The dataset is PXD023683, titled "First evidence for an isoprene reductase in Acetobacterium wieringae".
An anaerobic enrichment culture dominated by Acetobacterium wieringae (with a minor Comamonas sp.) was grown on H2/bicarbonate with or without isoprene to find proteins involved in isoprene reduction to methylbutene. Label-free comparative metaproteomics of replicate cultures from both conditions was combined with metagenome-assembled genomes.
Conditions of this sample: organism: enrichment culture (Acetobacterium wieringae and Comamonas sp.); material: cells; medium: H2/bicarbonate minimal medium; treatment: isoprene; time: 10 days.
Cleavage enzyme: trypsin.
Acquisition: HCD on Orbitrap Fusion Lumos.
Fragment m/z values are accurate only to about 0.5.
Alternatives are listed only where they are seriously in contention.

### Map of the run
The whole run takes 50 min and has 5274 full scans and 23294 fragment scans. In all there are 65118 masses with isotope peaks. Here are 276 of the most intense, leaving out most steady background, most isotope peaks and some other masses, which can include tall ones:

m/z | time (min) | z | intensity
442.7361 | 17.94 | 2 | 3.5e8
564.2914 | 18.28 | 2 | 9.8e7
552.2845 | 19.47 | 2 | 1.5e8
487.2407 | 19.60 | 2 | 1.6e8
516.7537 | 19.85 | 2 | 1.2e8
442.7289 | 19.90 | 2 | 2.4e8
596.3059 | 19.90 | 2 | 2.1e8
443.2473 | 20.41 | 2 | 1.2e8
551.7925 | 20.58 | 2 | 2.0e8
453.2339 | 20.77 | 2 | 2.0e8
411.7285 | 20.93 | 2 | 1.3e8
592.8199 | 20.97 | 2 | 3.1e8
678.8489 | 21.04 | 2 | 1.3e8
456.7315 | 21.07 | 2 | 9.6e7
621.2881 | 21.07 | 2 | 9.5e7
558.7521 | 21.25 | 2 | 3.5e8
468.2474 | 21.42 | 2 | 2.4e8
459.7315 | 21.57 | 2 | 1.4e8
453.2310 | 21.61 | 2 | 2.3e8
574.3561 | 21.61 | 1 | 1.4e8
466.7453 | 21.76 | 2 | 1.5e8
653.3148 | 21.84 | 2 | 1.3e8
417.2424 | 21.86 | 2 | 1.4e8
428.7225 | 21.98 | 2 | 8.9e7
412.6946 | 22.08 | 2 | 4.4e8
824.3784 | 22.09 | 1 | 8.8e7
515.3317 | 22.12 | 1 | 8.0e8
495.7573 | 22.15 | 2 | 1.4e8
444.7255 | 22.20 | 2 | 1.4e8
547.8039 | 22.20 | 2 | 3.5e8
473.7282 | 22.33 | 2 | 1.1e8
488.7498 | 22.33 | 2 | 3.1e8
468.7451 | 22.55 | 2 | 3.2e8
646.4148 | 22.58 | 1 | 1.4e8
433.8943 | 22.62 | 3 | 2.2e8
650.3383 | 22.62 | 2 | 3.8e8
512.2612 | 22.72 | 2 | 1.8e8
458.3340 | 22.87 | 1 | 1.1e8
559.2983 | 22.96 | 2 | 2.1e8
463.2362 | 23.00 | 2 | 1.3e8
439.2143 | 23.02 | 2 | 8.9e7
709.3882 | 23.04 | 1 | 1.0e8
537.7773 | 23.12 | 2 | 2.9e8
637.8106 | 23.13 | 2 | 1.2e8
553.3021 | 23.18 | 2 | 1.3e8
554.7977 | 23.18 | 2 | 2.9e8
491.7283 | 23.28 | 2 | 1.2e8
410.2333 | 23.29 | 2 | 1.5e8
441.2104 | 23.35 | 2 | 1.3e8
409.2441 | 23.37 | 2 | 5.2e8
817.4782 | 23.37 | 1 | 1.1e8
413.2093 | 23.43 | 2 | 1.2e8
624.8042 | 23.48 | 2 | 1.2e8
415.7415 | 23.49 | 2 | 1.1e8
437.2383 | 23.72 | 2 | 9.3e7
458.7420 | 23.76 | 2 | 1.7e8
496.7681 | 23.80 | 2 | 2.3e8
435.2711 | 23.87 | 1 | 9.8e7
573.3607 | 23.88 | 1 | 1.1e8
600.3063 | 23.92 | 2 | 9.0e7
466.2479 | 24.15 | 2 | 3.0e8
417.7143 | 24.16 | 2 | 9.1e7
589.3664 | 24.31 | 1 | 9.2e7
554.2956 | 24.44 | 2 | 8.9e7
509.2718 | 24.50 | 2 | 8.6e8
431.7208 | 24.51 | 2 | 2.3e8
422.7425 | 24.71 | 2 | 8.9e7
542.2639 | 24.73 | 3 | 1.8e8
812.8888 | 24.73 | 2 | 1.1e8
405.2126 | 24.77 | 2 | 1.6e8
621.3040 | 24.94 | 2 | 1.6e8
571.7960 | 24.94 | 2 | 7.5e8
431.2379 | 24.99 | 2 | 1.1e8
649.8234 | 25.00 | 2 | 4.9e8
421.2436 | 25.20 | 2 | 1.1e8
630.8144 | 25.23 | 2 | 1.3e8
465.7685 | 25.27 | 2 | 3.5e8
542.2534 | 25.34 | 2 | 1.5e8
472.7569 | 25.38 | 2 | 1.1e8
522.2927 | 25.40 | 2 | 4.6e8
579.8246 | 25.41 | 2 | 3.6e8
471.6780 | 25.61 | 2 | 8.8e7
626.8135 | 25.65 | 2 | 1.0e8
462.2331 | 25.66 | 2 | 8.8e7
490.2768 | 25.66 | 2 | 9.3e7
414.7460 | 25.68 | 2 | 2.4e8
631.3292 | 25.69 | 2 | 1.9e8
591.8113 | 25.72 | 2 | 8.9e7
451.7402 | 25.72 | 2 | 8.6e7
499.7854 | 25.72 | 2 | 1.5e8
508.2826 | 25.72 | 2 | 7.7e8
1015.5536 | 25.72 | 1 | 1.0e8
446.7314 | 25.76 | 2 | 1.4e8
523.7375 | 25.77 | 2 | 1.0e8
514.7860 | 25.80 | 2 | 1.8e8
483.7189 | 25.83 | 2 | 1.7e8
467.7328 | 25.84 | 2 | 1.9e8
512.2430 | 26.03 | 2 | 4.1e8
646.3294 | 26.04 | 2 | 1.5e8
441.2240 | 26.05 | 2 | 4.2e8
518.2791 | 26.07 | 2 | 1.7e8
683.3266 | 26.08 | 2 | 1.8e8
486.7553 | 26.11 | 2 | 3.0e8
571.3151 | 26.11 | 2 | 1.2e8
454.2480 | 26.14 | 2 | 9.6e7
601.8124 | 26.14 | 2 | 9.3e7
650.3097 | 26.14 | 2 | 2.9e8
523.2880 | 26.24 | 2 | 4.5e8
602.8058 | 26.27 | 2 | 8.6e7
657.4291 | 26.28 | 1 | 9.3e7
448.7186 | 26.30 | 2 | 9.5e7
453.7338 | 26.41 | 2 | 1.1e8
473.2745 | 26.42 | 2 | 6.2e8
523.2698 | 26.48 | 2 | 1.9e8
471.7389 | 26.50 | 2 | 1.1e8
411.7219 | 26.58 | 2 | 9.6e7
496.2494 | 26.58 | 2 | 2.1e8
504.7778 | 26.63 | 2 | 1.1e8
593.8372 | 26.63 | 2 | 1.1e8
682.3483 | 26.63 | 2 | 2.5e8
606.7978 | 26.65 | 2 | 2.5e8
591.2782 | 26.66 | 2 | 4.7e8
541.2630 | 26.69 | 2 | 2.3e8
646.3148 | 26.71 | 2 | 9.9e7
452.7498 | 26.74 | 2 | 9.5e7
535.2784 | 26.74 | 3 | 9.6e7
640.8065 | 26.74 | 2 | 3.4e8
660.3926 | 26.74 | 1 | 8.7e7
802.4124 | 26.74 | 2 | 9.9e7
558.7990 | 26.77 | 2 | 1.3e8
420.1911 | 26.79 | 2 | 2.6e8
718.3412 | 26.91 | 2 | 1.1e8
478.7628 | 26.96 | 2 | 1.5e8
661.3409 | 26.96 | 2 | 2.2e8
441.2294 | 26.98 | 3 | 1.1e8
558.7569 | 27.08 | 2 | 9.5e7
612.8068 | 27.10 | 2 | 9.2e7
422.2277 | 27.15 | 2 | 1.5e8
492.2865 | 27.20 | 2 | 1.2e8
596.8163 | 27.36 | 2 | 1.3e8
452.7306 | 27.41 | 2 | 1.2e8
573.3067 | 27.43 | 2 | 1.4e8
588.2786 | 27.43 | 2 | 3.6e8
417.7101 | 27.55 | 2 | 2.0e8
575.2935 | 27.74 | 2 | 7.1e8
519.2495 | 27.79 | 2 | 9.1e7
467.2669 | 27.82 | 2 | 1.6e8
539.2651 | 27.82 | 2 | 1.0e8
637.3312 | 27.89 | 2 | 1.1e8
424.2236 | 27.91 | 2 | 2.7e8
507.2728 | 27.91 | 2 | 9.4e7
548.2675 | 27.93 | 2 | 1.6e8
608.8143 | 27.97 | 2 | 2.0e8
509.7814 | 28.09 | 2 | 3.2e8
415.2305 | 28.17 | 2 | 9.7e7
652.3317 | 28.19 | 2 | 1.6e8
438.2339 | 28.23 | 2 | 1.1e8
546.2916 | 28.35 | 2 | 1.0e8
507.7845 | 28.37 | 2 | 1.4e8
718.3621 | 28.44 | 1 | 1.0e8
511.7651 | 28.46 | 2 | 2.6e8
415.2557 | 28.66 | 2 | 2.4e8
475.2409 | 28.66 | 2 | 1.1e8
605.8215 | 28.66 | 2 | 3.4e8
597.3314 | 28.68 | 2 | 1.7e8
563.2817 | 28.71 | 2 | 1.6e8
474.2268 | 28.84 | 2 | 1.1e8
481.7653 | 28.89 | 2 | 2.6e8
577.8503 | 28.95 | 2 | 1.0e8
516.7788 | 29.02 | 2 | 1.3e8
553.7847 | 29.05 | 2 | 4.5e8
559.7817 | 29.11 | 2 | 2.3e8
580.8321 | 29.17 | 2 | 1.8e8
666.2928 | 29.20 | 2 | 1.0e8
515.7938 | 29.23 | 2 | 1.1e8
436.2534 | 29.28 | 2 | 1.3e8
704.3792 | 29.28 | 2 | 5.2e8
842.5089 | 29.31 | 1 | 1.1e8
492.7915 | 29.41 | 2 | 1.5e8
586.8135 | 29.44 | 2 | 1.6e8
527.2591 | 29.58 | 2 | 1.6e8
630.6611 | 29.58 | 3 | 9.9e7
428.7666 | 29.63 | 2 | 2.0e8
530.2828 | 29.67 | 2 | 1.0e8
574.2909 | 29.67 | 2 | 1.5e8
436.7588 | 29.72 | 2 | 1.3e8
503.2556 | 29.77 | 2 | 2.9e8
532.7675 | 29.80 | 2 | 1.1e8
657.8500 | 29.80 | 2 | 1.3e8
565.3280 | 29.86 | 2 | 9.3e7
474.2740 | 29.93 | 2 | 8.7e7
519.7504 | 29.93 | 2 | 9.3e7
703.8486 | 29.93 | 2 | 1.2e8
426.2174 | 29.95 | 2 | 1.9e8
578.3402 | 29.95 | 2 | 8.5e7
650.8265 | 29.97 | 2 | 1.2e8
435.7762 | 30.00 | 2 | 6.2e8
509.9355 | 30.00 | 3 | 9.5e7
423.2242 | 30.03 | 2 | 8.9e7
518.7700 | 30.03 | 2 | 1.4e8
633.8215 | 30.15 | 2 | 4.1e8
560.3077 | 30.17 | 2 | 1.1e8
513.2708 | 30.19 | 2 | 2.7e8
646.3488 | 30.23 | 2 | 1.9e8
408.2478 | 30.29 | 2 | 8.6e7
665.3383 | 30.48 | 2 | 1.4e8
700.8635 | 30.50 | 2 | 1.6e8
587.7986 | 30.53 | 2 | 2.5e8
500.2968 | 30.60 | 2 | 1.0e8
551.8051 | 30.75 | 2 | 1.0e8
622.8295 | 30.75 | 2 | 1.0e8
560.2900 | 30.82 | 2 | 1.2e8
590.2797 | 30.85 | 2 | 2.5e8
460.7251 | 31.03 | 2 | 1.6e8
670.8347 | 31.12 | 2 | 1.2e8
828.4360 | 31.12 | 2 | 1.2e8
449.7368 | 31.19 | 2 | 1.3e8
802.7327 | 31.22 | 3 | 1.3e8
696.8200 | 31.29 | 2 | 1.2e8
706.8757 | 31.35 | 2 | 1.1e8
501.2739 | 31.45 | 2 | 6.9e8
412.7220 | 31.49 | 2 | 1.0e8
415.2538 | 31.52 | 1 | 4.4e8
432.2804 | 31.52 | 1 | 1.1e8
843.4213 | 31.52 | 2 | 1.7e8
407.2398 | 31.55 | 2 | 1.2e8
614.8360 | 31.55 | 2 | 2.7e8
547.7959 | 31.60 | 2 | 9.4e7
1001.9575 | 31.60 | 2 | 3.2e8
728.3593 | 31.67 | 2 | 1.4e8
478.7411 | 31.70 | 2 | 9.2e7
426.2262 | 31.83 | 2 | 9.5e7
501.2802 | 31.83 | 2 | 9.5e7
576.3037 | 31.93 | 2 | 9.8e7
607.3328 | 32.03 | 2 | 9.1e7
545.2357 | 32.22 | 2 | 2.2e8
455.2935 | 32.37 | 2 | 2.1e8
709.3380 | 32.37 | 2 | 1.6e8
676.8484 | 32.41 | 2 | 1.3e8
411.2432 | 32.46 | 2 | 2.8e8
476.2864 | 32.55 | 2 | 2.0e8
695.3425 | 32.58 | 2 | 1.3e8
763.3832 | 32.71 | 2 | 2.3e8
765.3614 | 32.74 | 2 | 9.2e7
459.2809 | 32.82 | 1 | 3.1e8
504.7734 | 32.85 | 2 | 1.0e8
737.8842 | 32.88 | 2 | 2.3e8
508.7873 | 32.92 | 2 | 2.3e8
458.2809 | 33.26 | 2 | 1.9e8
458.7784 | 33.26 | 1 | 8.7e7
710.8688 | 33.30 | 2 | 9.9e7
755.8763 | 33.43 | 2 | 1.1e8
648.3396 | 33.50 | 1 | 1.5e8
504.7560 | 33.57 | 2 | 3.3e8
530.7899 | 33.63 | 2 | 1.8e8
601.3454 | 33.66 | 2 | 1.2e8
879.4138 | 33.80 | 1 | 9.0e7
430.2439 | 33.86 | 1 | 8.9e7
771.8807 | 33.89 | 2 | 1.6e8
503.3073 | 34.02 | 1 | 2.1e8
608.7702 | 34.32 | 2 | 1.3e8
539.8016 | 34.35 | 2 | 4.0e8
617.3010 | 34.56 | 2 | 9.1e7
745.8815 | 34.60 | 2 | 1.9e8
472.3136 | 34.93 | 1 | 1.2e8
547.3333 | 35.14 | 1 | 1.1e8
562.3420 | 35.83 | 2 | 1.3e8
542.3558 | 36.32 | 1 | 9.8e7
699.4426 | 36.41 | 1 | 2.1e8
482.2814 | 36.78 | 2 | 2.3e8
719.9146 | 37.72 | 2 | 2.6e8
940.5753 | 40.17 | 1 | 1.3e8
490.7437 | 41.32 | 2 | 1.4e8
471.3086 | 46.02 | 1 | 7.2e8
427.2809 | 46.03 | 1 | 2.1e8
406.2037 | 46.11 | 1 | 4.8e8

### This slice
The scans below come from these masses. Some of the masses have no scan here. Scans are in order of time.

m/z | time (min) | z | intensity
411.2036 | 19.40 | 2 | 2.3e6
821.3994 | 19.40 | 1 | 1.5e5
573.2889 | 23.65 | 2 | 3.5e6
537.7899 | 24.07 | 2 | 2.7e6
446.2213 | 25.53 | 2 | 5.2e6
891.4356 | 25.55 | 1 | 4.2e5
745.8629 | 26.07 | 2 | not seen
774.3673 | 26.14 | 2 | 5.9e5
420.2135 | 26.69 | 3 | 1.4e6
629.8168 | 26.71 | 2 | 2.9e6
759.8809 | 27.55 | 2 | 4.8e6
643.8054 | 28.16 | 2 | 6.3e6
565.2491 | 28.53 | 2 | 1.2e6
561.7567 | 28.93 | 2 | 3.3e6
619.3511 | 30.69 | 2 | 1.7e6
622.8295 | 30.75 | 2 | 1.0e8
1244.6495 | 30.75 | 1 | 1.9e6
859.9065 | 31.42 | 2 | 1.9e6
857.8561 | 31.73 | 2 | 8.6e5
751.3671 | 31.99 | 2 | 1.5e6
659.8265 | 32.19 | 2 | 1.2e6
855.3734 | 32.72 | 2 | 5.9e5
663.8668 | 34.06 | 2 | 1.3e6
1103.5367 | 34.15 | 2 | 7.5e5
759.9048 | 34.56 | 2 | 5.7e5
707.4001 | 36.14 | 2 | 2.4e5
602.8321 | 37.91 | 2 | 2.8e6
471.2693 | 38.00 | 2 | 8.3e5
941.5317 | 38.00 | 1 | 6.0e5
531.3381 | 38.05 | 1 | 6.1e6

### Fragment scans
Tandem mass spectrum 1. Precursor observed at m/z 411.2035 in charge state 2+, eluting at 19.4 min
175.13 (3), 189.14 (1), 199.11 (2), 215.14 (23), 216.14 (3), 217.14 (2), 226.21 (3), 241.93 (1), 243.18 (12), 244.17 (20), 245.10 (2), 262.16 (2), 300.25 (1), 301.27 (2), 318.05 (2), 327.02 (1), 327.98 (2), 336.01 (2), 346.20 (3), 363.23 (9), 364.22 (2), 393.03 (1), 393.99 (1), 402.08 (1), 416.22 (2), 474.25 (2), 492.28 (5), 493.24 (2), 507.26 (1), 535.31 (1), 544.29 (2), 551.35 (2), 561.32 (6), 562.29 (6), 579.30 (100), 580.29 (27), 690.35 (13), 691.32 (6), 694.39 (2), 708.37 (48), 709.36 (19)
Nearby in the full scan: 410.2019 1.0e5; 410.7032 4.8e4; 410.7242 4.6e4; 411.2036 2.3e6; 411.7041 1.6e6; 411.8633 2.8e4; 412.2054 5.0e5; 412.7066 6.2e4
What it could be: {"IESETSR": 0.98}
Fragment ions: y1 (175.13); y2 (262.16); y3 (363.23); y4 (492.28); y5 (579.30); y6 (708.37); b2 (243.18); y2-H2O (244.17); y3-NH3 (346.20); y5-H2O (561.32); y6-H2O (690.35); a2 (215.14); y3 isotope (364.22); y4 isotope (493.24); y5 isotope (580.29); y6 isotope (709.36)

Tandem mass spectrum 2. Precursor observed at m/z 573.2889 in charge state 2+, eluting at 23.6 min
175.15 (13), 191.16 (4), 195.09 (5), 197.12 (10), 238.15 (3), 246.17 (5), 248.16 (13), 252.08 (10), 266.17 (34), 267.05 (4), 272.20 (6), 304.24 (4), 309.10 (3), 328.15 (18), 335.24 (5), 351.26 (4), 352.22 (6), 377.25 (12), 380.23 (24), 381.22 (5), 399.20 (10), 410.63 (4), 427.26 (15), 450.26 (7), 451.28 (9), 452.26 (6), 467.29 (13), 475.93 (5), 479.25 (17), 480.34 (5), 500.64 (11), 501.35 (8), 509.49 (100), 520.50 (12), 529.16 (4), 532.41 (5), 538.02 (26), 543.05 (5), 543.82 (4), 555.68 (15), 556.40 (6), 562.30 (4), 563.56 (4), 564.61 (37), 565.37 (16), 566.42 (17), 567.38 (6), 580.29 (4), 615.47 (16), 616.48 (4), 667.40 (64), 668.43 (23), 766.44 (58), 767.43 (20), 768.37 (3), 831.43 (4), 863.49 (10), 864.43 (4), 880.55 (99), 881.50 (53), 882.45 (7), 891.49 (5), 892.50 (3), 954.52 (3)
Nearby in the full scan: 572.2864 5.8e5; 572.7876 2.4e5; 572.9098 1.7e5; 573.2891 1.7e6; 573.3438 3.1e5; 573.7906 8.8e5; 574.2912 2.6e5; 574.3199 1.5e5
What it could be: {"AGHNVTVYER": 0.99}
Fragment ions: y1 (175.15); y2 (304.24); y3 (467.29); y4 (566.42); y5 (667.40); y6 (766.44); y7 (880.55); y8^2 (509.49); y9^2 (538.02); b3 (266.17); b4 (380.23); b5 (479.25); b6 (580.29); y3-NH3 (450.26); y7-NH3 (863.49); b3-H2O (248.16); b6-H2O (562.30); b9-NH3 (954.52); a3 (238.15); a4 (352.22); a5 (451.28); p-H2O^2 (564.61); b4 isotope (381.22); b5 isotope (480.34); y4 isotope (567.38); y5 isotope (668.43); y6 isotope (767.43); y7-NH3 isotope (864.43); y7 isotope (881.50)

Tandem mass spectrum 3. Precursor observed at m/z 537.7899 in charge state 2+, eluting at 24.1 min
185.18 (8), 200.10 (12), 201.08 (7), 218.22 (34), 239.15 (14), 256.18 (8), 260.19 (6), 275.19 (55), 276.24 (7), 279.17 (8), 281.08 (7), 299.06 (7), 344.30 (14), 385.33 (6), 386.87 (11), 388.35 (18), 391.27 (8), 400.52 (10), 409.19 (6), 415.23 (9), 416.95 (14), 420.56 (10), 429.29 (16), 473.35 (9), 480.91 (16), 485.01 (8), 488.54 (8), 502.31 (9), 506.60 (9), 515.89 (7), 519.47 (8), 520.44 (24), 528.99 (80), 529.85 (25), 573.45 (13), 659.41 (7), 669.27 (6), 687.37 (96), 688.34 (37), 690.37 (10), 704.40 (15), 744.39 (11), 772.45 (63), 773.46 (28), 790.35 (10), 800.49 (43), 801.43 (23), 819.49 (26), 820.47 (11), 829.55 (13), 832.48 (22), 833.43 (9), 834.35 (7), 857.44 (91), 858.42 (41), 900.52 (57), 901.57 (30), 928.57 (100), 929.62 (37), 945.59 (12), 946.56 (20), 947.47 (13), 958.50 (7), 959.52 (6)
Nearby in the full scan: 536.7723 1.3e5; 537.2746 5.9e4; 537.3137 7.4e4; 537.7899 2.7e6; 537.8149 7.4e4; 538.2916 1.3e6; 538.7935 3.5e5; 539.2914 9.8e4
What it could be: {"VREGMNIGAK": 0.99}
Fragment ions: y2 (218.22); y3 (275.19); y4 (388.35); y5 (502.31); y7 (690.37); y8 (819.49); y9^2 (488.54); b2 (256.18); b3 (385.33); b5 (573.45); b6 (687.37); b6^2 (344.30); b7 (800.49); b8 (857.44); b8^2 (429.29); b9 (928.57); y9-NH3 (958.50); b2-NH3 (239.15); b6-H2O (669.27); a6 (659.41); p-H2O^2 (528.99); b6 isotope (688.34); y8 isotope (820.47); b8 isotope (858.42); b9 isotope (929.62)

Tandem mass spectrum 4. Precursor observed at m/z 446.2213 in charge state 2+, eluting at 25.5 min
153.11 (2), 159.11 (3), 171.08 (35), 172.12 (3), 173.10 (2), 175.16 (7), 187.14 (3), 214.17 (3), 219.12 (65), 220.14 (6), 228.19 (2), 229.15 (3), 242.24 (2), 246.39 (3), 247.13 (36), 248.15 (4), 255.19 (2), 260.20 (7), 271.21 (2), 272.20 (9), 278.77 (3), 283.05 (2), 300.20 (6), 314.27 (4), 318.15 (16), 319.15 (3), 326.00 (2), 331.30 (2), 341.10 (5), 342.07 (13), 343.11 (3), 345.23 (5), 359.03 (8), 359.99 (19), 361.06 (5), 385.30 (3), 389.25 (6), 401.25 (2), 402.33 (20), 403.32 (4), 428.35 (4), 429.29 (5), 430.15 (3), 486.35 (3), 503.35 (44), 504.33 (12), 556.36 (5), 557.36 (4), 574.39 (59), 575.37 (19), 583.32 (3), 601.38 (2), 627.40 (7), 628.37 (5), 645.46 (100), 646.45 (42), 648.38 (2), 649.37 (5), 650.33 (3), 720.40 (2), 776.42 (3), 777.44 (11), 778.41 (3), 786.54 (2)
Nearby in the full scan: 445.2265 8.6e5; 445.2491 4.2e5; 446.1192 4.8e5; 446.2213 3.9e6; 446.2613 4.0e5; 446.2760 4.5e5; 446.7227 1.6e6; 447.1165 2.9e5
What it could be: {"DMAATGGIR": 0.99}
Fragment ions: y1 (175.16); y3 (345.23); y4 (402.33); y5 (503.35); y6 (574.39); y7 (645.46); y8 (776.42); b2 (247.13); b3 (318.15); b4 (389.25); y2-NH3 (271.21); y4-NH3 (385.30); y5-NH3 (486.35); y6-H2O (556.36); y7-H2O (627.40); b2-H2O (229.15); b3-H2O (300.20); a2 (219.12); y4 isotope (403.32); y5 isotope (504.33); y6 isotope (575.37); y7 isotope (646.45)

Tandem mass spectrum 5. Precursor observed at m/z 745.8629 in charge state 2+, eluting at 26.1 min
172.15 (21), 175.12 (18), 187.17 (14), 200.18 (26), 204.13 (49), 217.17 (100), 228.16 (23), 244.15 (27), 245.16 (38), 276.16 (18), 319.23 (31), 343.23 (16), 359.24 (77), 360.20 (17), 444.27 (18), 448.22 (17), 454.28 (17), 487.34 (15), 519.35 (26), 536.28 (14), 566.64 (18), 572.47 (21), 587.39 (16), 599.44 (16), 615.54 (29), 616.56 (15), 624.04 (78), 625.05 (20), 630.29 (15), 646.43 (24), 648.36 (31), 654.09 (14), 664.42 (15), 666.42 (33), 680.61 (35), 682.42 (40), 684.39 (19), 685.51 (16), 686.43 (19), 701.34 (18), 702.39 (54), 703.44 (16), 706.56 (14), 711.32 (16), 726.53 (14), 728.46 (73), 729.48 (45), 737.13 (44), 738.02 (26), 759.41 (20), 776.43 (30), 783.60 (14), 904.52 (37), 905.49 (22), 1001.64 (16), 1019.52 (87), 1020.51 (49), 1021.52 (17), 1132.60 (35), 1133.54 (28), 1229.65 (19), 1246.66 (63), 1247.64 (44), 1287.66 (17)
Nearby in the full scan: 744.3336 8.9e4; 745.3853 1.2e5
What it could be: {"MINIDKQEAEDGK": 0.99}
Fragment ions: y2 (204.13); y3 (319.23); y4 (448.22); y5 (519.35); y6 (648.36); y7 (776.43); y8 (904.52); y9 (1019.52); y10 (1132.60); y11 (1246.66); y11^2 (624.04); y12^2 (680.61); b2 (245.16); b3 (359.24); b5 (587.39); b11 (1287.66); y2-NH3 (187.17); y6-H2O (630.29); y7-NH3 (759.41); y11-NH3 (1229.65); b4-H2O (454.28); a2 (217.17); p-H2O^2 (737.13); b3 isotope (360.20); y8 isotope (905.49); y9 isotope (1020.51); y10 isotope (1133.54); y11 isotope (1247.64)

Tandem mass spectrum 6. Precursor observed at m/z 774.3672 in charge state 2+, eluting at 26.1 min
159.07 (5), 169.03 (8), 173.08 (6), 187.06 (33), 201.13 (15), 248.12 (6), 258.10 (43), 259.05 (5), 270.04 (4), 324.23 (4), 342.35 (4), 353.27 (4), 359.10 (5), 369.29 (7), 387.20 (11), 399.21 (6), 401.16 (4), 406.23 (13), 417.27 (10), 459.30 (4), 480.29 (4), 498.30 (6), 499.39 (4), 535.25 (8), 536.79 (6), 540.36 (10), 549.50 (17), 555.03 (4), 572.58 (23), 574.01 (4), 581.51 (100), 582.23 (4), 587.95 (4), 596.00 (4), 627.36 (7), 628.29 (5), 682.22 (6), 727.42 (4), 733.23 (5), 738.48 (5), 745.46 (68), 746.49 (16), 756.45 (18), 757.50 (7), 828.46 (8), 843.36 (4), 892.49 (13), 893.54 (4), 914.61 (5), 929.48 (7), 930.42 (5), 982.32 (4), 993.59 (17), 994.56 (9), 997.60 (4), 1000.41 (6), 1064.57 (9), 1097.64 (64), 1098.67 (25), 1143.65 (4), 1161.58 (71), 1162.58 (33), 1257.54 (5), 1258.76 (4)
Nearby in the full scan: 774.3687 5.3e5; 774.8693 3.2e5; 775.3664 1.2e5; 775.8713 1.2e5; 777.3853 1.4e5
What it could be: {"GEAEPATM[Oxidation]PIESATK": 0.99}
Fragment ions: y2 (248.12); y4 (406.23); y5 (535.25); y7 (745.46); y8 (892.49); y9 (993.59); y10 (1064.57); y11 (1161.58); y11^2 (581.51); b2 (187.06); b3 (258.10); b4 (387.20); y7-H2O (727.42); y11-H2O (1143.65); y11-H2O^2 (572.58); b2-H2O (169.03); b4-H2O (369.29); a2 (159.07); a4 (359.10); y7 isotope (746.49); y8 isotope (893.54); y9 isotope (994.56); y11 isotope (1162.58)

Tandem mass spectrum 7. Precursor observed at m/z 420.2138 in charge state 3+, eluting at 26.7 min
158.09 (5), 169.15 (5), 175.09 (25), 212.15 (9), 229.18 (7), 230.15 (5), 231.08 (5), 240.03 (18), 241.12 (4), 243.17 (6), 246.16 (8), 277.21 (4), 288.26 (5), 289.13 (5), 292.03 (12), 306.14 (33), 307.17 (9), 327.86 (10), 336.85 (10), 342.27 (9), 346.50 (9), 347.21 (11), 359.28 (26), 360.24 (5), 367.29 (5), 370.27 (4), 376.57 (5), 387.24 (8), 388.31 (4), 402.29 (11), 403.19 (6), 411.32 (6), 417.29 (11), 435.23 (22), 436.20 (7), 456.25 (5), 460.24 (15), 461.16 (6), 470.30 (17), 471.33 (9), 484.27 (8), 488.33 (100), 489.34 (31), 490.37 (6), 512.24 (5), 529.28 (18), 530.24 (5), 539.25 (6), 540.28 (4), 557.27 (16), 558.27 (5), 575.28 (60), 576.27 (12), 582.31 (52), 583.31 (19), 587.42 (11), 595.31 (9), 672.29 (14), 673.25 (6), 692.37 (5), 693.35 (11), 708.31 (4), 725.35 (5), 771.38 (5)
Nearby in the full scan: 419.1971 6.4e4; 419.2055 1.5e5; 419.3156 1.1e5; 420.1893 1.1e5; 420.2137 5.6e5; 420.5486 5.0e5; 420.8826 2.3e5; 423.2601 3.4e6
What it could be: {"TKDDDPVELAR": 0.99}
Fragment ions: y1 (175.09); y2 (246.16); y3 (359.28); y4 (488.33); y5 (587.42); b4 (460.24); b5 (575.28); b5^2 (288.26); b6 (672.29); b6^2 (336.85); b7 (771.38); y1-NH3 (158.09); y2-NH3 (229.18); y3-NH3 (342.27); y4-H2O (470.30); b2-H2O (212.15); b5-H2O (557.27); b6-H2O^2 (327.86); y3 isotope (360.24); b4 isotope (461.16); y4 isotope (489.34); b5 isotope (576.27); b6 isotope (673.25)

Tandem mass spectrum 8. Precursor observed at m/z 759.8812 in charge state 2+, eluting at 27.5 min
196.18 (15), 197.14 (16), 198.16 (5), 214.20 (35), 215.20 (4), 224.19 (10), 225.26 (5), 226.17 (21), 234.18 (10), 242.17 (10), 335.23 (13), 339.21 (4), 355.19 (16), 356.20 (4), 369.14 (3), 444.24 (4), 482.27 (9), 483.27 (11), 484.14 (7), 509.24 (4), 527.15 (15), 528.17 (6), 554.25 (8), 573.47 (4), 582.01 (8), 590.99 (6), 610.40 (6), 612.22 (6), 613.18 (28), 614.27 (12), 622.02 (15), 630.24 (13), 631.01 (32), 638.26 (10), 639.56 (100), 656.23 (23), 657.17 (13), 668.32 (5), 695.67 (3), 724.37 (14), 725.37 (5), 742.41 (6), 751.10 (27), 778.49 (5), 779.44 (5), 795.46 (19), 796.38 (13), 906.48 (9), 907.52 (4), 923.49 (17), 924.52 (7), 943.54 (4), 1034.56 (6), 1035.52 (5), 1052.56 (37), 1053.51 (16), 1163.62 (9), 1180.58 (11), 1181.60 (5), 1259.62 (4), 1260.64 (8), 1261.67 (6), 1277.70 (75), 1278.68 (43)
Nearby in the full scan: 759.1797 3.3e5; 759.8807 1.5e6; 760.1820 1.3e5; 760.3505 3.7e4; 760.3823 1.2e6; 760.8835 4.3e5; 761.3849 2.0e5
What it could be: {"QLPQEQANQFTSK": 0.99}
Fragment ions: y2 (234.18); y3 (335.23); y4 (482.27); y5 (610.40); y8 (923.49); y9 (1052.56); y10 (1180.58); y10^2 (590.99); y11 (1277.70); y11^2 (639.56); b2 (242.17); b3 (339.21); y8-NH3 (906.48); y9-H2O (1034.56); y10-NH3 (1163.62); y10-H2O^2 (582.01); y11-H2O (1259.62); y11-NH3 (1260.64); b2-H2O (224.19); a2 (214.20); y6 or b6 (724.37); y7 or b7 (795.46); p-H2O^2 (751.10); y8-NH3 isotope (907.52); y8 isotope (924.52); y9 isotope (1053.51); y10 isotope (1181.60); y11-NH3 isotope (1261.67); y11 isotope (1278.68)

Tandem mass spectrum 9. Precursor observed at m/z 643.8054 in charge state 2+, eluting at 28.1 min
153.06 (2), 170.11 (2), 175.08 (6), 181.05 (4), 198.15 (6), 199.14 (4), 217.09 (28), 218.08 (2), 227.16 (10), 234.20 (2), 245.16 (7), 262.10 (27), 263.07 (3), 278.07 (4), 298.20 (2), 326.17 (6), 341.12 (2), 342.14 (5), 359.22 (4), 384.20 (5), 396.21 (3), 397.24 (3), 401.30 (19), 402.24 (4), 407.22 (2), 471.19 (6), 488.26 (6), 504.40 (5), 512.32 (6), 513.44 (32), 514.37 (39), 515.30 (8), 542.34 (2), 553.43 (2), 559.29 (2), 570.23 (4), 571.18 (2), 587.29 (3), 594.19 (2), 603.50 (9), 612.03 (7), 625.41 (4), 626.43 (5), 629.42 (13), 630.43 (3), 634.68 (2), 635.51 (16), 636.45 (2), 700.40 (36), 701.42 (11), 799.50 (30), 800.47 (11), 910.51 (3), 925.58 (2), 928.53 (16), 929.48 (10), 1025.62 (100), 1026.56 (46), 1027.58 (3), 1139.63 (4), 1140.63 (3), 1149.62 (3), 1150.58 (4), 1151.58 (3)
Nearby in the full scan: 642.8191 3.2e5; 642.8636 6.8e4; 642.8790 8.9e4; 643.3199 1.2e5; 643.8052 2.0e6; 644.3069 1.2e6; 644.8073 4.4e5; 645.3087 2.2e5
What it could be: {"M[Oxidation]NPEVADIPER": 0.99}
Fragment ions: y1 (175.08); y3 (401.30); y4 (514.37); y5 (629.42); y6 (700.40); y7 (799.50); y8 (928.53); y9 (1025.62); y9^2 (513.44); y10 (1139.63); b2 (262.10); b3 (359.22); b4 (488.26); b5 (587.29); y3-NH3 (384.20); y8-H2O (910.51); b2-NH3 (245.16); b3-H2O (341.12); b3-NH3 (342.14); b4-NH3 (471.19); a2 (234.20); a5 (559.29); y3 isotope (402.24); y4 isotope (515.30); y6 isotope (701.42); y7 isotope (800.47); y8 isotope (929.48); y9 isotope (1026.56); y10 isotope (1140.63)

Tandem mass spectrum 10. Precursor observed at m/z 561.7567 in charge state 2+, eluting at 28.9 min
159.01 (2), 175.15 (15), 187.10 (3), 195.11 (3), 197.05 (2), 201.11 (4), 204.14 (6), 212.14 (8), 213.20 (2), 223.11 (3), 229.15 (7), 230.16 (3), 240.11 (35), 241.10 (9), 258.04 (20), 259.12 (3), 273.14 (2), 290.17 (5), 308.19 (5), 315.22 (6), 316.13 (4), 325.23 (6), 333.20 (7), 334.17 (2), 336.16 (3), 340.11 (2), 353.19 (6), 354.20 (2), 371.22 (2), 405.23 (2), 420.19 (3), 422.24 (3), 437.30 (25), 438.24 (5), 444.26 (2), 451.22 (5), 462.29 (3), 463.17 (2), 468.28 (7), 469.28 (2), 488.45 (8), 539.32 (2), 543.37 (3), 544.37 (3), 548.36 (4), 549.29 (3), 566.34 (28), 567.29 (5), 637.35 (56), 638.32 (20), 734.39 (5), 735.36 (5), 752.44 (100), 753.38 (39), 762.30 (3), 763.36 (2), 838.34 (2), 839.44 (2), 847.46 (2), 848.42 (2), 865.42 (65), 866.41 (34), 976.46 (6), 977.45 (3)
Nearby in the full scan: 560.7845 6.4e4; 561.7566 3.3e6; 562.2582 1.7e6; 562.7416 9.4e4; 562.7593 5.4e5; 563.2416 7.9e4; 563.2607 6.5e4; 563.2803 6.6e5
What it could be: {"EQIDAEFDR": 0.99}
Fragment ions: y1 (175.15); y2 (290.17); y3 (437.30); y4 (566.34); y5 (637.35); y6 (752.44); y7 (865.42); b2 (258.04); b3 (371.22); y2-NH3 (273.14); y3-NH3 (420.19); y4-H2O (548.36); y6-H2O (734.39); y7-H2O (847.46); y7-NH3 (848.42); y8-NH3 (976.46); y8-H2O^2 (488.45); b2-H2O (240.11); b3-H2O (353.19); b4-H2O (468.28); b5-H2O (539.32); y3 isotope (438.24); y4 isotope (567.29); y5 isotope (638.32); y6 isotope (753.38); y7 isotope (866.41); y8-NH3 isotope (977.45)

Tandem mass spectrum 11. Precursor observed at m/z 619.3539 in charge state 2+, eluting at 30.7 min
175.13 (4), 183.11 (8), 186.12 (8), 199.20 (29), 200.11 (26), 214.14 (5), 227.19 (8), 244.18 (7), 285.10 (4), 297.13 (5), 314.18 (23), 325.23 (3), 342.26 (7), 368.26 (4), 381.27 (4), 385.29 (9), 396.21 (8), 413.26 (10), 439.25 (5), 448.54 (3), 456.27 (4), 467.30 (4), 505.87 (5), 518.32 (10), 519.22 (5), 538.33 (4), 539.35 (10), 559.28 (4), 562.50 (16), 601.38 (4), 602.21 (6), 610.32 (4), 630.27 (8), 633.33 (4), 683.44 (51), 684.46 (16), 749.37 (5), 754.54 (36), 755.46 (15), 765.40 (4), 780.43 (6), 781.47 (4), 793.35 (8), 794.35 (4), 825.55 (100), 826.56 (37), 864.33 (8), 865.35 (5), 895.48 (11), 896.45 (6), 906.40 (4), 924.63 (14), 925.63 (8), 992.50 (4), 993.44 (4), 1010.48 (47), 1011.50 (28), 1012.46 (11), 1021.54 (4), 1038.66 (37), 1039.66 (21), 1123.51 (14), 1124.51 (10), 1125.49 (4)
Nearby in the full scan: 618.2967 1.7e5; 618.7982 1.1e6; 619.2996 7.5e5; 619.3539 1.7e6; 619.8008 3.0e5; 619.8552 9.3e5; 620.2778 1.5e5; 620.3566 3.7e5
What it could be: {"AQNVAAPINAIR": 0.98}
Fragment ions: y1 (175.13); y6 (683.44); y7 (754.54); y8 (825.55); y9 (924.63); y10 (1038.66); b2 (200.11); b3 (314.18); b4 (413.26); b8 (765.40); y10-NH3 (1021.54); b2-NH3 (183.11); b3-NH3 (297.13); b4-NH3 (396.21); b5-NH3 (467.30); b6-NH3 (538.33); a4 (385.29); y6 isotope (684.46); y7 isotope (755.46); y8 isotope (826.56); y9 isotope (925.63); y10 isotope (1039.66)

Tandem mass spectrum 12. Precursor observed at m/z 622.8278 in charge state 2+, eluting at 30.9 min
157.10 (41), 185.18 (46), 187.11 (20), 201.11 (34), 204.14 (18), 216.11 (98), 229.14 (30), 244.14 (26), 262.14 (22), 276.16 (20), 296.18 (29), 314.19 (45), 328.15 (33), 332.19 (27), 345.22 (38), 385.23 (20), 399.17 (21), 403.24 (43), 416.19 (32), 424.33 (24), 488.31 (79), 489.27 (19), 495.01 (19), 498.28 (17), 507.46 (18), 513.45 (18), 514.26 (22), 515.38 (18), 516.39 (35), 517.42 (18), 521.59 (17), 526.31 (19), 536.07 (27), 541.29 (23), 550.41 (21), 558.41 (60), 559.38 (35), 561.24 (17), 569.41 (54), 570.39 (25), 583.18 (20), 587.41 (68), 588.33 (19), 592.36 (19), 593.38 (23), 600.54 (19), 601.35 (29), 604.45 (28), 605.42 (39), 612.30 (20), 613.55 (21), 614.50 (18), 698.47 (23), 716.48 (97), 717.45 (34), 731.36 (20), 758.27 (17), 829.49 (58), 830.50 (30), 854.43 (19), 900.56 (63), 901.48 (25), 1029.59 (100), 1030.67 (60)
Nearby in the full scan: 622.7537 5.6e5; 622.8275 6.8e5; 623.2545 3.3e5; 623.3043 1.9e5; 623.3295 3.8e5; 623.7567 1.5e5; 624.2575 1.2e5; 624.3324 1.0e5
What it could be: {"SQEAIEALAQGK": 0.99}
Fragment ions: y2 (204.14); y3 (332.19); y4 (403.24); y5 (516.39); y6 (587.41); y7 (716.48); y8 (829.49); y9 (900.56); y10 (1029.59); b2 (216.11); b3 (345.22); b4 (416.19); y2-NH3 (187.11); y3-H2O (314.19); y4-H2O (385.23); y5-H2O (498.28); b3-NH3 (328.15); b4-NH3 (399.17); y6 isotope (588.33); y7 isotope (717.45); y8 isotope (830.50); y9 isotope (901.48); y10 isotope (1030.67)

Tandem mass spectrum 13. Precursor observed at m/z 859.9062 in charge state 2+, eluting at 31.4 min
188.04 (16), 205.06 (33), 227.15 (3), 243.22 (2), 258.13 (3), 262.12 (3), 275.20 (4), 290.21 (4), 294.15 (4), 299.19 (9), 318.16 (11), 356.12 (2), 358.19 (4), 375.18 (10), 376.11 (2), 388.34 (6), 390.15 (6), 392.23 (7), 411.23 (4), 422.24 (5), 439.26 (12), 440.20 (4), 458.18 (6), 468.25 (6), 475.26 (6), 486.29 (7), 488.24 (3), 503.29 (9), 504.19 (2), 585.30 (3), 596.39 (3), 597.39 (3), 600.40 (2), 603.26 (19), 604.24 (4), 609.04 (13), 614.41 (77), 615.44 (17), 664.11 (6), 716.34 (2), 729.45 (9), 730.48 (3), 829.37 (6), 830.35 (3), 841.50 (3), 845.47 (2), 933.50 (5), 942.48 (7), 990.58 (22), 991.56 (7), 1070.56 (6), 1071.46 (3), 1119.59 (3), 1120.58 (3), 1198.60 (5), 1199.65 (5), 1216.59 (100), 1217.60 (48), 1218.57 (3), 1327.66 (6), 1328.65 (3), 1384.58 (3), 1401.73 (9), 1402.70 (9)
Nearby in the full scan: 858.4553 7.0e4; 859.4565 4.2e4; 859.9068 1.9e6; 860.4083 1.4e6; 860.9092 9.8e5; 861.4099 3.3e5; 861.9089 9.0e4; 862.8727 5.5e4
What it could be: {"GM[Oxidation]IGQPEGGFDPELQK": 0.99}
Fragment ions: y2 (275.20); y3 (388.34); y5 (614.41); y8 (933.50); y9 (990.58); y10 (1119.59); y11 (1216.59); y11^2 (609.04); y13 (1401.73); b2 (205.06); b3 (318.16); b4 (375.18); b5 (503.29); b6 (600.40); y2-NH3 (258.13); y5-H2O (596.39); y11-H2O (1198.60); y12-NH3 (1327.66); b5-NH3 (486.29); a3 (290.21); a5 (475.26); y6 or b7 (729.45); b4 isotope (376.11); b5 isotope (504.19); y5 isotope (615.44); y9 isotope (991.56); y10 isotope (1120.58); y11 isotope (1217.60); y12-NH3 isotope (1328.65); y13 isotope (1402.70)

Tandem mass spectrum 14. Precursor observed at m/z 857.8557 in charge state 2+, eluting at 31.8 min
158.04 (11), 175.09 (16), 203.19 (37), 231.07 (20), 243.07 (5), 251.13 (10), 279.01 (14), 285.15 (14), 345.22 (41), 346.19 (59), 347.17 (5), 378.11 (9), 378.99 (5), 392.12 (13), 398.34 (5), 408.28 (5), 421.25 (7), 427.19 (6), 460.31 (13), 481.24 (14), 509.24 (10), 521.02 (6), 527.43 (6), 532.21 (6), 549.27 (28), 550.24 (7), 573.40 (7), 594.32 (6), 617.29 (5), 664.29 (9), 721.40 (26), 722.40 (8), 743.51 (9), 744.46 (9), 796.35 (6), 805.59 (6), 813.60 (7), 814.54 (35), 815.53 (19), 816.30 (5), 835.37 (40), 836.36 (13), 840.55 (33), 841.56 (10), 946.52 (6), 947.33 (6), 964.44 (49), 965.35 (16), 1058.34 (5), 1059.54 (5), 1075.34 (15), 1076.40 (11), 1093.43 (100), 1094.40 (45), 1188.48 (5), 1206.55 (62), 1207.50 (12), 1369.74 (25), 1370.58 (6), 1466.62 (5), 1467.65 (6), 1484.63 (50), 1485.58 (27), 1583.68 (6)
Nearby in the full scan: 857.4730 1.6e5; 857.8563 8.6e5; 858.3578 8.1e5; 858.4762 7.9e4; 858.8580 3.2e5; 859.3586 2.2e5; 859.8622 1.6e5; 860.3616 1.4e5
What it could be: {"MVDYLEENGDQMDR": 0.99}
Fragment ions: y1 (175.09); y3 (421.25); y4 (549.27); y5 (664.29); y6 (721.40); y7 (835.37); y8 (964.44); y9 (1093.43); y10 (1206.55); y11 (1369.74); y12 (1484.63); y13 (1583.68); b2 (231.07); b3 (346.19); b4 (509.24); y1-NH3 (158.04); y4-NH3 (532.21); y8-H2O (946.52); y8-NH3 (947.33); y10-H2O (1188.48); y12-H2O (1466.62); y12-NH3 (1467.65); a2 (203.19); a4 (481.24); a5 (594.32); y4 isotope (550.24); y6 isotope (722.40); y7 isotope (836.36); y8 isotope (965.35); y9 isotope (1094.40); y10 isotope (1207.50); y11 isotope (1370.58); y12 isotope (1485.58)

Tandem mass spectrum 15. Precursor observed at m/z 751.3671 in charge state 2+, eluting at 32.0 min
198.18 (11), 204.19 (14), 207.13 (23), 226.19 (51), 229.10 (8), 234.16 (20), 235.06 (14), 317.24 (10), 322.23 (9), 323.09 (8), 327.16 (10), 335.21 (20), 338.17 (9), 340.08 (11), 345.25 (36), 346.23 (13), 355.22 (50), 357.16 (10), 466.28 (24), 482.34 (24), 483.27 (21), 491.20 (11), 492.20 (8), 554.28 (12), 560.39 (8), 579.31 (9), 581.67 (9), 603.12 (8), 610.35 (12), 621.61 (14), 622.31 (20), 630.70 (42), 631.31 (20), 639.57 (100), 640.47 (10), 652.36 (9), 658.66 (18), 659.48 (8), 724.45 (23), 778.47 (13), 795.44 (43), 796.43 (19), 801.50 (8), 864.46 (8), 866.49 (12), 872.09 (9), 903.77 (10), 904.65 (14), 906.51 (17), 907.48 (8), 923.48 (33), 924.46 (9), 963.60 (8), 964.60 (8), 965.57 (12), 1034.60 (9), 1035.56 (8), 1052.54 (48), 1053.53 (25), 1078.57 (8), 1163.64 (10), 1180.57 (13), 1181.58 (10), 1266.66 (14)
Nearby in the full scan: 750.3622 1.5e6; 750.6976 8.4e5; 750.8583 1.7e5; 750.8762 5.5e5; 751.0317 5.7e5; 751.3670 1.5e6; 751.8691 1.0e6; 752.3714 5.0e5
Relative to scan 8, this peptide measures about 17.03 Da lighter. Recurring here: that scan's y2, y3, y4, y5, y8, y9, y10 and y11^2. Moved by the same mass: that scan's b3 to 322.23.
What it could be: {"[Gln->pyro-Glu]-QLPQEQANQFTSK": 0.99}
Fragment ions: y2 (234.16); y3 (335.21); y4 (482.34); y5 (610.35); y6 (724.45); y7 (795.44); y8 (923.48); y9 (1052.54); y10 (1180.57); y11^2 (639.57); b3 (322.23); b5 (579.31); b7 (778.47); y3-H2O (317.24); y8-NH3 (906.51); b2-H2O (207.13); a8 (864.46); y7 isotope (796.43); y8-NH3 isotope (907.48); y8 isotope (924.46); y9 isotope (1053.53); y10 isotope (1181.58)

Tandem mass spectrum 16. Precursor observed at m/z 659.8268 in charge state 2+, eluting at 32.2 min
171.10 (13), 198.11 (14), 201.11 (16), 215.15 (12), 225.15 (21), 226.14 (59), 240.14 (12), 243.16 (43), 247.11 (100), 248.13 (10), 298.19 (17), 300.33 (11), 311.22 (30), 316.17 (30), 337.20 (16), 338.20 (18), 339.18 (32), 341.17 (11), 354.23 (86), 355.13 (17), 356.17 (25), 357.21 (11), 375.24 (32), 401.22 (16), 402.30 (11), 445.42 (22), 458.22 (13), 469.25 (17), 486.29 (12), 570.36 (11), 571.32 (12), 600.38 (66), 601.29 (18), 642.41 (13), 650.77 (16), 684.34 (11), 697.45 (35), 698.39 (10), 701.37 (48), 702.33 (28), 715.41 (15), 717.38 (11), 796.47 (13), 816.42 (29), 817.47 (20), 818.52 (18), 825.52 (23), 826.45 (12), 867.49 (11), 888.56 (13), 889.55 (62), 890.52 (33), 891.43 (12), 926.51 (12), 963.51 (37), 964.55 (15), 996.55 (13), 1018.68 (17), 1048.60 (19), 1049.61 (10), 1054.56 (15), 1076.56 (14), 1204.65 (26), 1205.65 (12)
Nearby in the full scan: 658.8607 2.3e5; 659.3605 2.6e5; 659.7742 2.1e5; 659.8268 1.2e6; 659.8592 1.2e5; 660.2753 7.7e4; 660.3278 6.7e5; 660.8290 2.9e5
What it could be: {"QNIFTDPQKPM": 0.99}
Fragment ions: y2 (247.11); y3 (375.24); y5 (600.38); y6 (715.41); y8 (963.51); y9 (1076.56); b2 (243.16); b3 (356.17); b2-H2O (225.15); b2-NH3 (226.14); b3-H2O (338.20); b3-NH3 (339.18); b6-H2O (701.37); b8-H2O (926.51); b9-H2O (1054.56); a2 (215.15); b4-NH3 or y4-NH3 (486.29); y7 or b7 (816.42); p-H2O^2 (650.77); y5 isotope (601.29); y8 isotope (964.55)

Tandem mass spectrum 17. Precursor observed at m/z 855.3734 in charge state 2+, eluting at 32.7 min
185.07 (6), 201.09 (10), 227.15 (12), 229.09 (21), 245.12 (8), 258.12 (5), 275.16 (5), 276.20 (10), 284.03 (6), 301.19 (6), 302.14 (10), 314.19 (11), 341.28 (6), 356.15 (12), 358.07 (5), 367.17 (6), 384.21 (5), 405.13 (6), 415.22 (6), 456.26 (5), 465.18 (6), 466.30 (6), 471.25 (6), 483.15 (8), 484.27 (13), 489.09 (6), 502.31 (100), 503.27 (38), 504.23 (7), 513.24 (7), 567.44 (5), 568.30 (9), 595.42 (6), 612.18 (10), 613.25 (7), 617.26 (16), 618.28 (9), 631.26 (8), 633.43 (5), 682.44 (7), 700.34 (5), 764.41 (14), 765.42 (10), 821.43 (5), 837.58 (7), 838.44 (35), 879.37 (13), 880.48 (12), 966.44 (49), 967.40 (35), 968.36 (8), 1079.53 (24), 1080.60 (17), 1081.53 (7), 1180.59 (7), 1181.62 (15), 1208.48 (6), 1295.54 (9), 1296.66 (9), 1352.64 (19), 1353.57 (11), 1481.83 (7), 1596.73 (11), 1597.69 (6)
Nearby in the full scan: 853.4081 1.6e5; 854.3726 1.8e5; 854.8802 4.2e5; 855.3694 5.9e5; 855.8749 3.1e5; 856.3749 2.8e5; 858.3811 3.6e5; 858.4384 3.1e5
What it could be: {"IDEGN[Deamidated]TLSDFDPEEK": 0.95}
Fragment ions: y2 (276.20); y3 (405.13); y4 (502.31); y5 (617.26); y6 (764.41); y7 (879.37); y8 (966.44); y9 (1079.53); y10 (1180.59); y11 (1295.54); y12 (1352.64); y14 (1596.73); b2 (229.09); b3 (358.07); b4 (415.22); b6 (631.26); b11 (1208.48); y2-H2O (258.12); b5-NH3 (513.24); a2 (201.09); y4 isotope (503.27); y8 isotope (967.40); y9 isotope (1080.60); y11 isotope (1296.66); y12 isotope (1353.57); y14 isotope (1597.69)

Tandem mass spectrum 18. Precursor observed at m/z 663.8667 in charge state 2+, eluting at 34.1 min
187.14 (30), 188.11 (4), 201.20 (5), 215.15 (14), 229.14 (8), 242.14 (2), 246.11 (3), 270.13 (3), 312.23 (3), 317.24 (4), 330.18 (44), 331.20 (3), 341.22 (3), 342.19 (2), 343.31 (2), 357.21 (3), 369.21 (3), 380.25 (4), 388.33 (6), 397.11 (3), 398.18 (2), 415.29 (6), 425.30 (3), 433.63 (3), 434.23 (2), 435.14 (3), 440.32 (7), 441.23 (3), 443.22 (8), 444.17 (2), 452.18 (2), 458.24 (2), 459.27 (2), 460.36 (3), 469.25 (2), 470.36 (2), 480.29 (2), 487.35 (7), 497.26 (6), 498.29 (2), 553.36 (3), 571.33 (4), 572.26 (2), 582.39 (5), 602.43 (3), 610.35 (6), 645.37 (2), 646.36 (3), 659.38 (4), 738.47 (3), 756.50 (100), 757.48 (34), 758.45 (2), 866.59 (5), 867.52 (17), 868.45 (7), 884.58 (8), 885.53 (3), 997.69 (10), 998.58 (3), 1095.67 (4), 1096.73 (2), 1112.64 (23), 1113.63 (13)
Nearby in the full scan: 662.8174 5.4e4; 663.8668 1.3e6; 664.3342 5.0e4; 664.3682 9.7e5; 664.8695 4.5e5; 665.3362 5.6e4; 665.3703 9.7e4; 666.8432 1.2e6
What it could be: {"TLDLQPGDVAGIK": 0.99}
Fragment ions: y3 (317.24); y4 (388.33); y5 (487.35); y6 (602.43); y7 (659.38); y8 (756.50); y9 (884.58); y10 (997.69); y11 (1112.64); b2 (215.15); b3 (330.18); b4 (443.22); b5 (571.33); y2-H2O (242.14); y5-NH3 (470.36); y8-H2O (738.47); y9-H2O (866.59); y9-NH3 (867.52); y11-NH3 (1095.67); b3-H2O (312.23); b4-H2O (425.30); b5-H2O (553.36); a2 (187.14); a4 (415.29); b4 isotope (444.17); b5 isotope (572.26); y8 isotope (757.48); y9-NH3 isotope (868.45); y9 isotope (885.53); y10 isotope (998.58); y11-NH3 isotope (1096.73); y11 isotope (1113.63)

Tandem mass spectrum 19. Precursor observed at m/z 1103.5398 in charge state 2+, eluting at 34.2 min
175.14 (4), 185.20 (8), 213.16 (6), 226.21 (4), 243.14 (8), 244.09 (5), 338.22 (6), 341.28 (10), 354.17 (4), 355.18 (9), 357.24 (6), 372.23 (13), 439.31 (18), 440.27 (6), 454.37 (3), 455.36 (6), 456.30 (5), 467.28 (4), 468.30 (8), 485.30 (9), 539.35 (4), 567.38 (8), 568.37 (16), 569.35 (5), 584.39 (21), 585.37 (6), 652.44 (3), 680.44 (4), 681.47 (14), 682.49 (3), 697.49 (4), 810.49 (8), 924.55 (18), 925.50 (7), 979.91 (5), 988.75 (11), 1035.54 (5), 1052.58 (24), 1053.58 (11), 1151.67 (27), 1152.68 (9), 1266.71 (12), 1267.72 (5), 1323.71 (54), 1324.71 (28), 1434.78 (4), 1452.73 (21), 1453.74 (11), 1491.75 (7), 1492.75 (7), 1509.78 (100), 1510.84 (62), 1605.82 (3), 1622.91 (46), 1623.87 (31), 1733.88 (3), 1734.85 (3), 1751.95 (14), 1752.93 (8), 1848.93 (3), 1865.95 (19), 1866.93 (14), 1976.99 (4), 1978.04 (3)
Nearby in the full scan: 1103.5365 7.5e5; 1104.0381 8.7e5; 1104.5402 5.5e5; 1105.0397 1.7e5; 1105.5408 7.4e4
What it could be: {"VIQNELGEGDVQNELETYR": 0.99}
Fragment ions: y1 (175.14); y2 (338.22); y3 (439.31); y4 (568.37); y5 (681.47); y6 (810.49); y7 (924.55); y8 (1052.58); y9 (1151.67); y10 (1266.71); y11 (1323.71); y12 (1452.73); y13 (1509.78); y14 (1622.91); y15 (1751.95); y16 (1865.95); b2 (213.16); b3 (341.28); b4 (455.36); b5 (584.39); b6 (697.49); y8-NH3 (1035.54); y12-H2O (1434.78); y13-H2O (1491.75); y13-NH3 (1492.75); y14-NH3 (1605.82); y15-H2O (1733.88); y16-NH3 (1848.93); y17-NH3 (1976.99); y17-H2O^2 (988.75); b5-NH3 (567.38); b6-NH3 (680.44); a2 (185.20); y3 isotope (440.27); y4 isotope (569.35); b5 isotope (585.37); y5 isotope (682.49); y7 isotope (925.50); y8 isotope (1053.58); y9 isotope (1152.68); y10 isotope (1267.72); y11 isotope (1324.71); y12 isotope (1453.74); y13 isotope (1510.84); y14 isotope (1623.87); y15 isotope (1752.93); y16 isotope (1866.93); y17-NH3 isotope (1978.04)

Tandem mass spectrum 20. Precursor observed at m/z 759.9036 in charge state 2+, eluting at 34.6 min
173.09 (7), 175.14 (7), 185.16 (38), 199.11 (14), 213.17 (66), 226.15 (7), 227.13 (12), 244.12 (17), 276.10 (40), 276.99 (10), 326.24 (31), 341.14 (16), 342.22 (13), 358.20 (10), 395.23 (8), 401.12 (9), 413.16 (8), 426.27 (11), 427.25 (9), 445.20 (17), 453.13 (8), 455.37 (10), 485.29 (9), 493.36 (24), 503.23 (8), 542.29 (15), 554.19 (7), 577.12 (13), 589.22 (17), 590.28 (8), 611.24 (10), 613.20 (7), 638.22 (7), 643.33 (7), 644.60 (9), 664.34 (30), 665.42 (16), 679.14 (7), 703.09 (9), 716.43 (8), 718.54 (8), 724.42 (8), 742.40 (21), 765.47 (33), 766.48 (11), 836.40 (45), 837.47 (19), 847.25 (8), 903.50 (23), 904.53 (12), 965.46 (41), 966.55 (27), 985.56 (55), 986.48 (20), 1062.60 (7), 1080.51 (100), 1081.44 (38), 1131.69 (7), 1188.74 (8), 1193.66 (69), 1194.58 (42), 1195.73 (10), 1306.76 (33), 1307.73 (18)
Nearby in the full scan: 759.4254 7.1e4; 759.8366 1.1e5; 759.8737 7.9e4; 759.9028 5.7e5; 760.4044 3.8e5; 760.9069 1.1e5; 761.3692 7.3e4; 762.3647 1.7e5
What it could be: {"VLILDEATSSVDTR": 0.99}
Fragment ions: y1 (175.14); y2 (276.10); y6 (664.34); y7 (765.47); y8 (836.40); y9 (965.46); y10 (1080.51); y11 (1193.66); y12 (1306.76); b2 (213.17); b3 (326.24); y10-H2O (1062.60); a2 (185.16); y7 isotope (766.48); y9 isotope (966.55); y10 isotope (1081.44); y11 isotope (1194.58); y12 isotope (1307.73)

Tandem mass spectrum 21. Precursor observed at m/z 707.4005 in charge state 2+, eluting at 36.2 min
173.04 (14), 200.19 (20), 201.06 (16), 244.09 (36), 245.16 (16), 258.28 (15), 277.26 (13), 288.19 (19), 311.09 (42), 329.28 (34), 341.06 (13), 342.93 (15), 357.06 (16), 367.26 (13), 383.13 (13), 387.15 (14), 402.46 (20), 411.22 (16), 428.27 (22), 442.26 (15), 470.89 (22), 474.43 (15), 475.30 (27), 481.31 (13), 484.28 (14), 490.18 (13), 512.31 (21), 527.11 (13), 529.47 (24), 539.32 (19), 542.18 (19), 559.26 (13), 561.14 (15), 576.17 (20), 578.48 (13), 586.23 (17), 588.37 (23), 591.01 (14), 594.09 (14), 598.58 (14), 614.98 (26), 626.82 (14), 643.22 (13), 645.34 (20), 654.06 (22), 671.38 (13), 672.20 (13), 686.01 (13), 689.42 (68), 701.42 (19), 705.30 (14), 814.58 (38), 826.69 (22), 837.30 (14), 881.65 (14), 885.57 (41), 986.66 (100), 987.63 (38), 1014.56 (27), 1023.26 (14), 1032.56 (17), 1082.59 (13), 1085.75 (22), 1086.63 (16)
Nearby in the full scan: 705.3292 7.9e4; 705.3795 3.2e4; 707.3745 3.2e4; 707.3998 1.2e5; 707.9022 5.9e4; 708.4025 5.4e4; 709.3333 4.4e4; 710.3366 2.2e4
What it could be: {"EAQVTALLLAQEK": 0.99}
Fragment ions: y4 (475.30); y5 (588.37); y6 (701.42); y7 (814.58); y8 (885.57); y9 (986.66); y10 (1085.75); b3 (329.28); b4 (428.27); b5 (529.47); b8 (826.69); b3-H2O (311.09); b4-NH3 (411.22); b5-NH3 (512.31); y9 isotope (987.63); y10 isotope (1086.63)

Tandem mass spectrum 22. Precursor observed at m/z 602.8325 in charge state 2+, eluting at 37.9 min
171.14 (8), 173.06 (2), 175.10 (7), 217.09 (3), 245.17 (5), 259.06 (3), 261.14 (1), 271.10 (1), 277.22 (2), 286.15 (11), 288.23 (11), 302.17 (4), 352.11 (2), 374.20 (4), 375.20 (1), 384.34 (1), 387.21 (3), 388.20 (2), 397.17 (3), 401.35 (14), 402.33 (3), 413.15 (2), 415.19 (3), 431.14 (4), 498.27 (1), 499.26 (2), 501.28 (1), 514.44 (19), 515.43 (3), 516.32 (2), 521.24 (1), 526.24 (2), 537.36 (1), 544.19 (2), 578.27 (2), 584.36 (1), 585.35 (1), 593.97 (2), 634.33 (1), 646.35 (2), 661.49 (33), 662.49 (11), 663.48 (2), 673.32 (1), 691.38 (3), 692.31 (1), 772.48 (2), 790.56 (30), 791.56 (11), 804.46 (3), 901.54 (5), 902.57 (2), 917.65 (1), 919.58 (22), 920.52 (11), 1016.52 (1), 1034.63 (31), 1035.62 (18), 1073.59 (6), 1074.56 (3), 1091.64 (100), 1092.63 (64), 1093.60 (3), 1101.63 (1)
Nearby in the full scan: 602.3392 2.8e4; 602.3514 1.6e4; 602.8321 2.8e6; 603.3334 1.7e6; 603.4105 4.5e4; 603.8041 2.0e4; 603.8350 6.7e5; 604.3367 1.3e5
What it could be: {"IGDEEFLIIR": 0.99}
Fragment ions: y1 (175.10); y2 (288.23); y3 (401.35); y4 (514.44); y5 (661.49); y6 (790.56); y7 (919.58); y8 (1034.63); y9 (1091.64); b2 (171.14); b3 (286.15); b4 (415.19); b5 (544.19); b6 (691.38); b7 (804.46); y7-H2O (901.54); y9-H2O (1073.59); b4-H2O (397.17); b5-H2O (526.24); a4 (387.21); p-H2O^2 (593.97); y3 isotope (402.33); y4 isotope (515.43); y5 isotope (662.49); b6 isotope (692.31); y6 isotope (791.56); y7 isotope (920.52); y8 isotope (1035.62); y9 isotope (1092.63)

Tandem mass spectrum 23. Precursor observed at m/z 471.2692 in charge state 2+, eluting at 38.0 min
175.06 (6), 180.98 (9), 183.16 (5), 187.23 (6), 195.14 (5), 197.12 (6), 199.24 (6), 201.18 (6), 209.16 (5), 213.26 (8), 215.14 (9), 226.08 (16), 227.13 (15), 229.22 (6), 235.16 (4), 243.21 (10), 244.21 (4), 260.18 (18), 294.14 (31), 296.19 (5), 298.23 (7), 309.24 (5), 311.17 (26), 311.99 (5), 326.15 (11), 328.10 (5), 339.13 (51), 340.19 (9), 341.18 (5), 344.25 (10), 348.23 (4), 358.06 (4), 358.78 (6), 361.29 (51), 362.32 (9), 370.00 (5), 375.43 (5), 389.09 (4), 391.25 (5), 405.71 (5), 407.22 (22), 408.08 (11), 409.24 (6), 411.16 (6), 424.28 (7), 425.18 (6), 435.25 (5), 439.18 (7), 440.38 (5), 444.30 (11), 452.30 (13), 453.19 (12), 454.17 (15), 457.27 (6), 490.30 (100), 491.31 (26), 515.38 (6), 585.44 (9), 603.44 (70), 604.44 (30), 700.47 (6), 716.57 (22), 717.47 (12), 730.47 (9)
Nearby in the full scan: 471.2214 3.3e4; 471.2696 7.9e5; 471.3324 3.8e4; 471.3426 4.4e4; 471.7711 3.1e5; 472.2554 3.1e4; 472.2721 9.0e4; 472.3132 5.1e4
What it could be: {"[Gln->pyro-Glu]-QNLLETIK": 0.99}
Fragment ions: y2 (260.18); y3 (361.29); y4 (490.30); y5 (603.44); y6 (716.57); y6^2 (358.78); b2 (226.08); b3 (339.13); b4 (452.30); y2-NH3 (243.21); y3-NH3 (344.25); b2-NH3 (209.16); b4-NH3 (435.25); a3 (311.17); a4 (424.28); y3 isotope (362.32); y4 isotope (491.31); y5 isotope (604.44); y6 isotope (717.47)

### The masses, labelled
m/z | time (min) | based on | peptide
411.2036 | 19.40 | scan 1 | IESETSR
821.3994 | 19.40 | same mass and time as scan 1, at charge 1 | IESETSR
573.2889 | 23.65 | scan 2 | AGHNVTVYER
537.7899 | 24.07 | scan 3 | VREGMNIGAK
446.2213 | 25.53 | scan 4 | DMAATGGIR
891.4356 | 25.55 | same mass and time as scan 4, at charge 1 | DMAATGGIR
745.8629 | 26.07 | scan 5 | MINIDKQEAEDGK
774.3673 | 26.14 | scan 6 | GEAEPATM[Oxidation]PIESATK
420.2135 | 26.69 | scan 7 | TKDDDPVELAR
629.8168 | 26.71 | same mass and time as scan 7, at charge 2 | TKDDDPVELAR
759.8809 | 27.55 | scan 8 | QLPQEQANQFTSK
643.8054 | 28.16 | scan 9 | M[Oxidation]NPEVADIPER
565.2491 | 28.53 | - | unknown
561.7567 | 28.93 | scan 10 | EQIDAEFDR
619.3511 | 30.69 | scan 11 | AQNVAAPINAIR
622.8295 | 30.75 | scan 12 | SQEAIEALAQGK
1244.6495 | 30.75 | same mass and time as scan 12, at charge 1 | SQEAIEALAQGK
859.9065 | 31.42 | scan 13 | GM[Oxidation]IGQPEGGFDPELQK
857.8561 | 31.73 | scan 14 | MVDYLEENGDQMDR
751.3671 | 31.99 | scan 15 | [Gln->pyro-Glu]-QLPQEQANQFTSK
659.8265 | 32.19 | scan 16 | QNIFTDPQKPM
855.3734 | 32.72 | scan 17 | IDEGN[Deamidated]TLSDFDPEEK
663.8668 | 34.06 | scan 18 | TLDLQPGDVAGIK
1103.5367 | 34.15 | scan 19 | VIQNELGEGDVQNELETYR
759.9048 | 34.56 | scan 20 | VLILDEATSSVDTR
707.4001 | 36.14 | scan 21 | EAQVTALLLAQEK
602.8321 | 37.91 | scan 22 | IGDEEFLIIR
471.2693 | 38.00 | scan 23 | [Gln->pyro-Glu]-QNLLETIK
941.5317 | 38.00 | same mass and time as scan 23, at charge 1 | [Gln->pyro-Glu]-QNLLETIK
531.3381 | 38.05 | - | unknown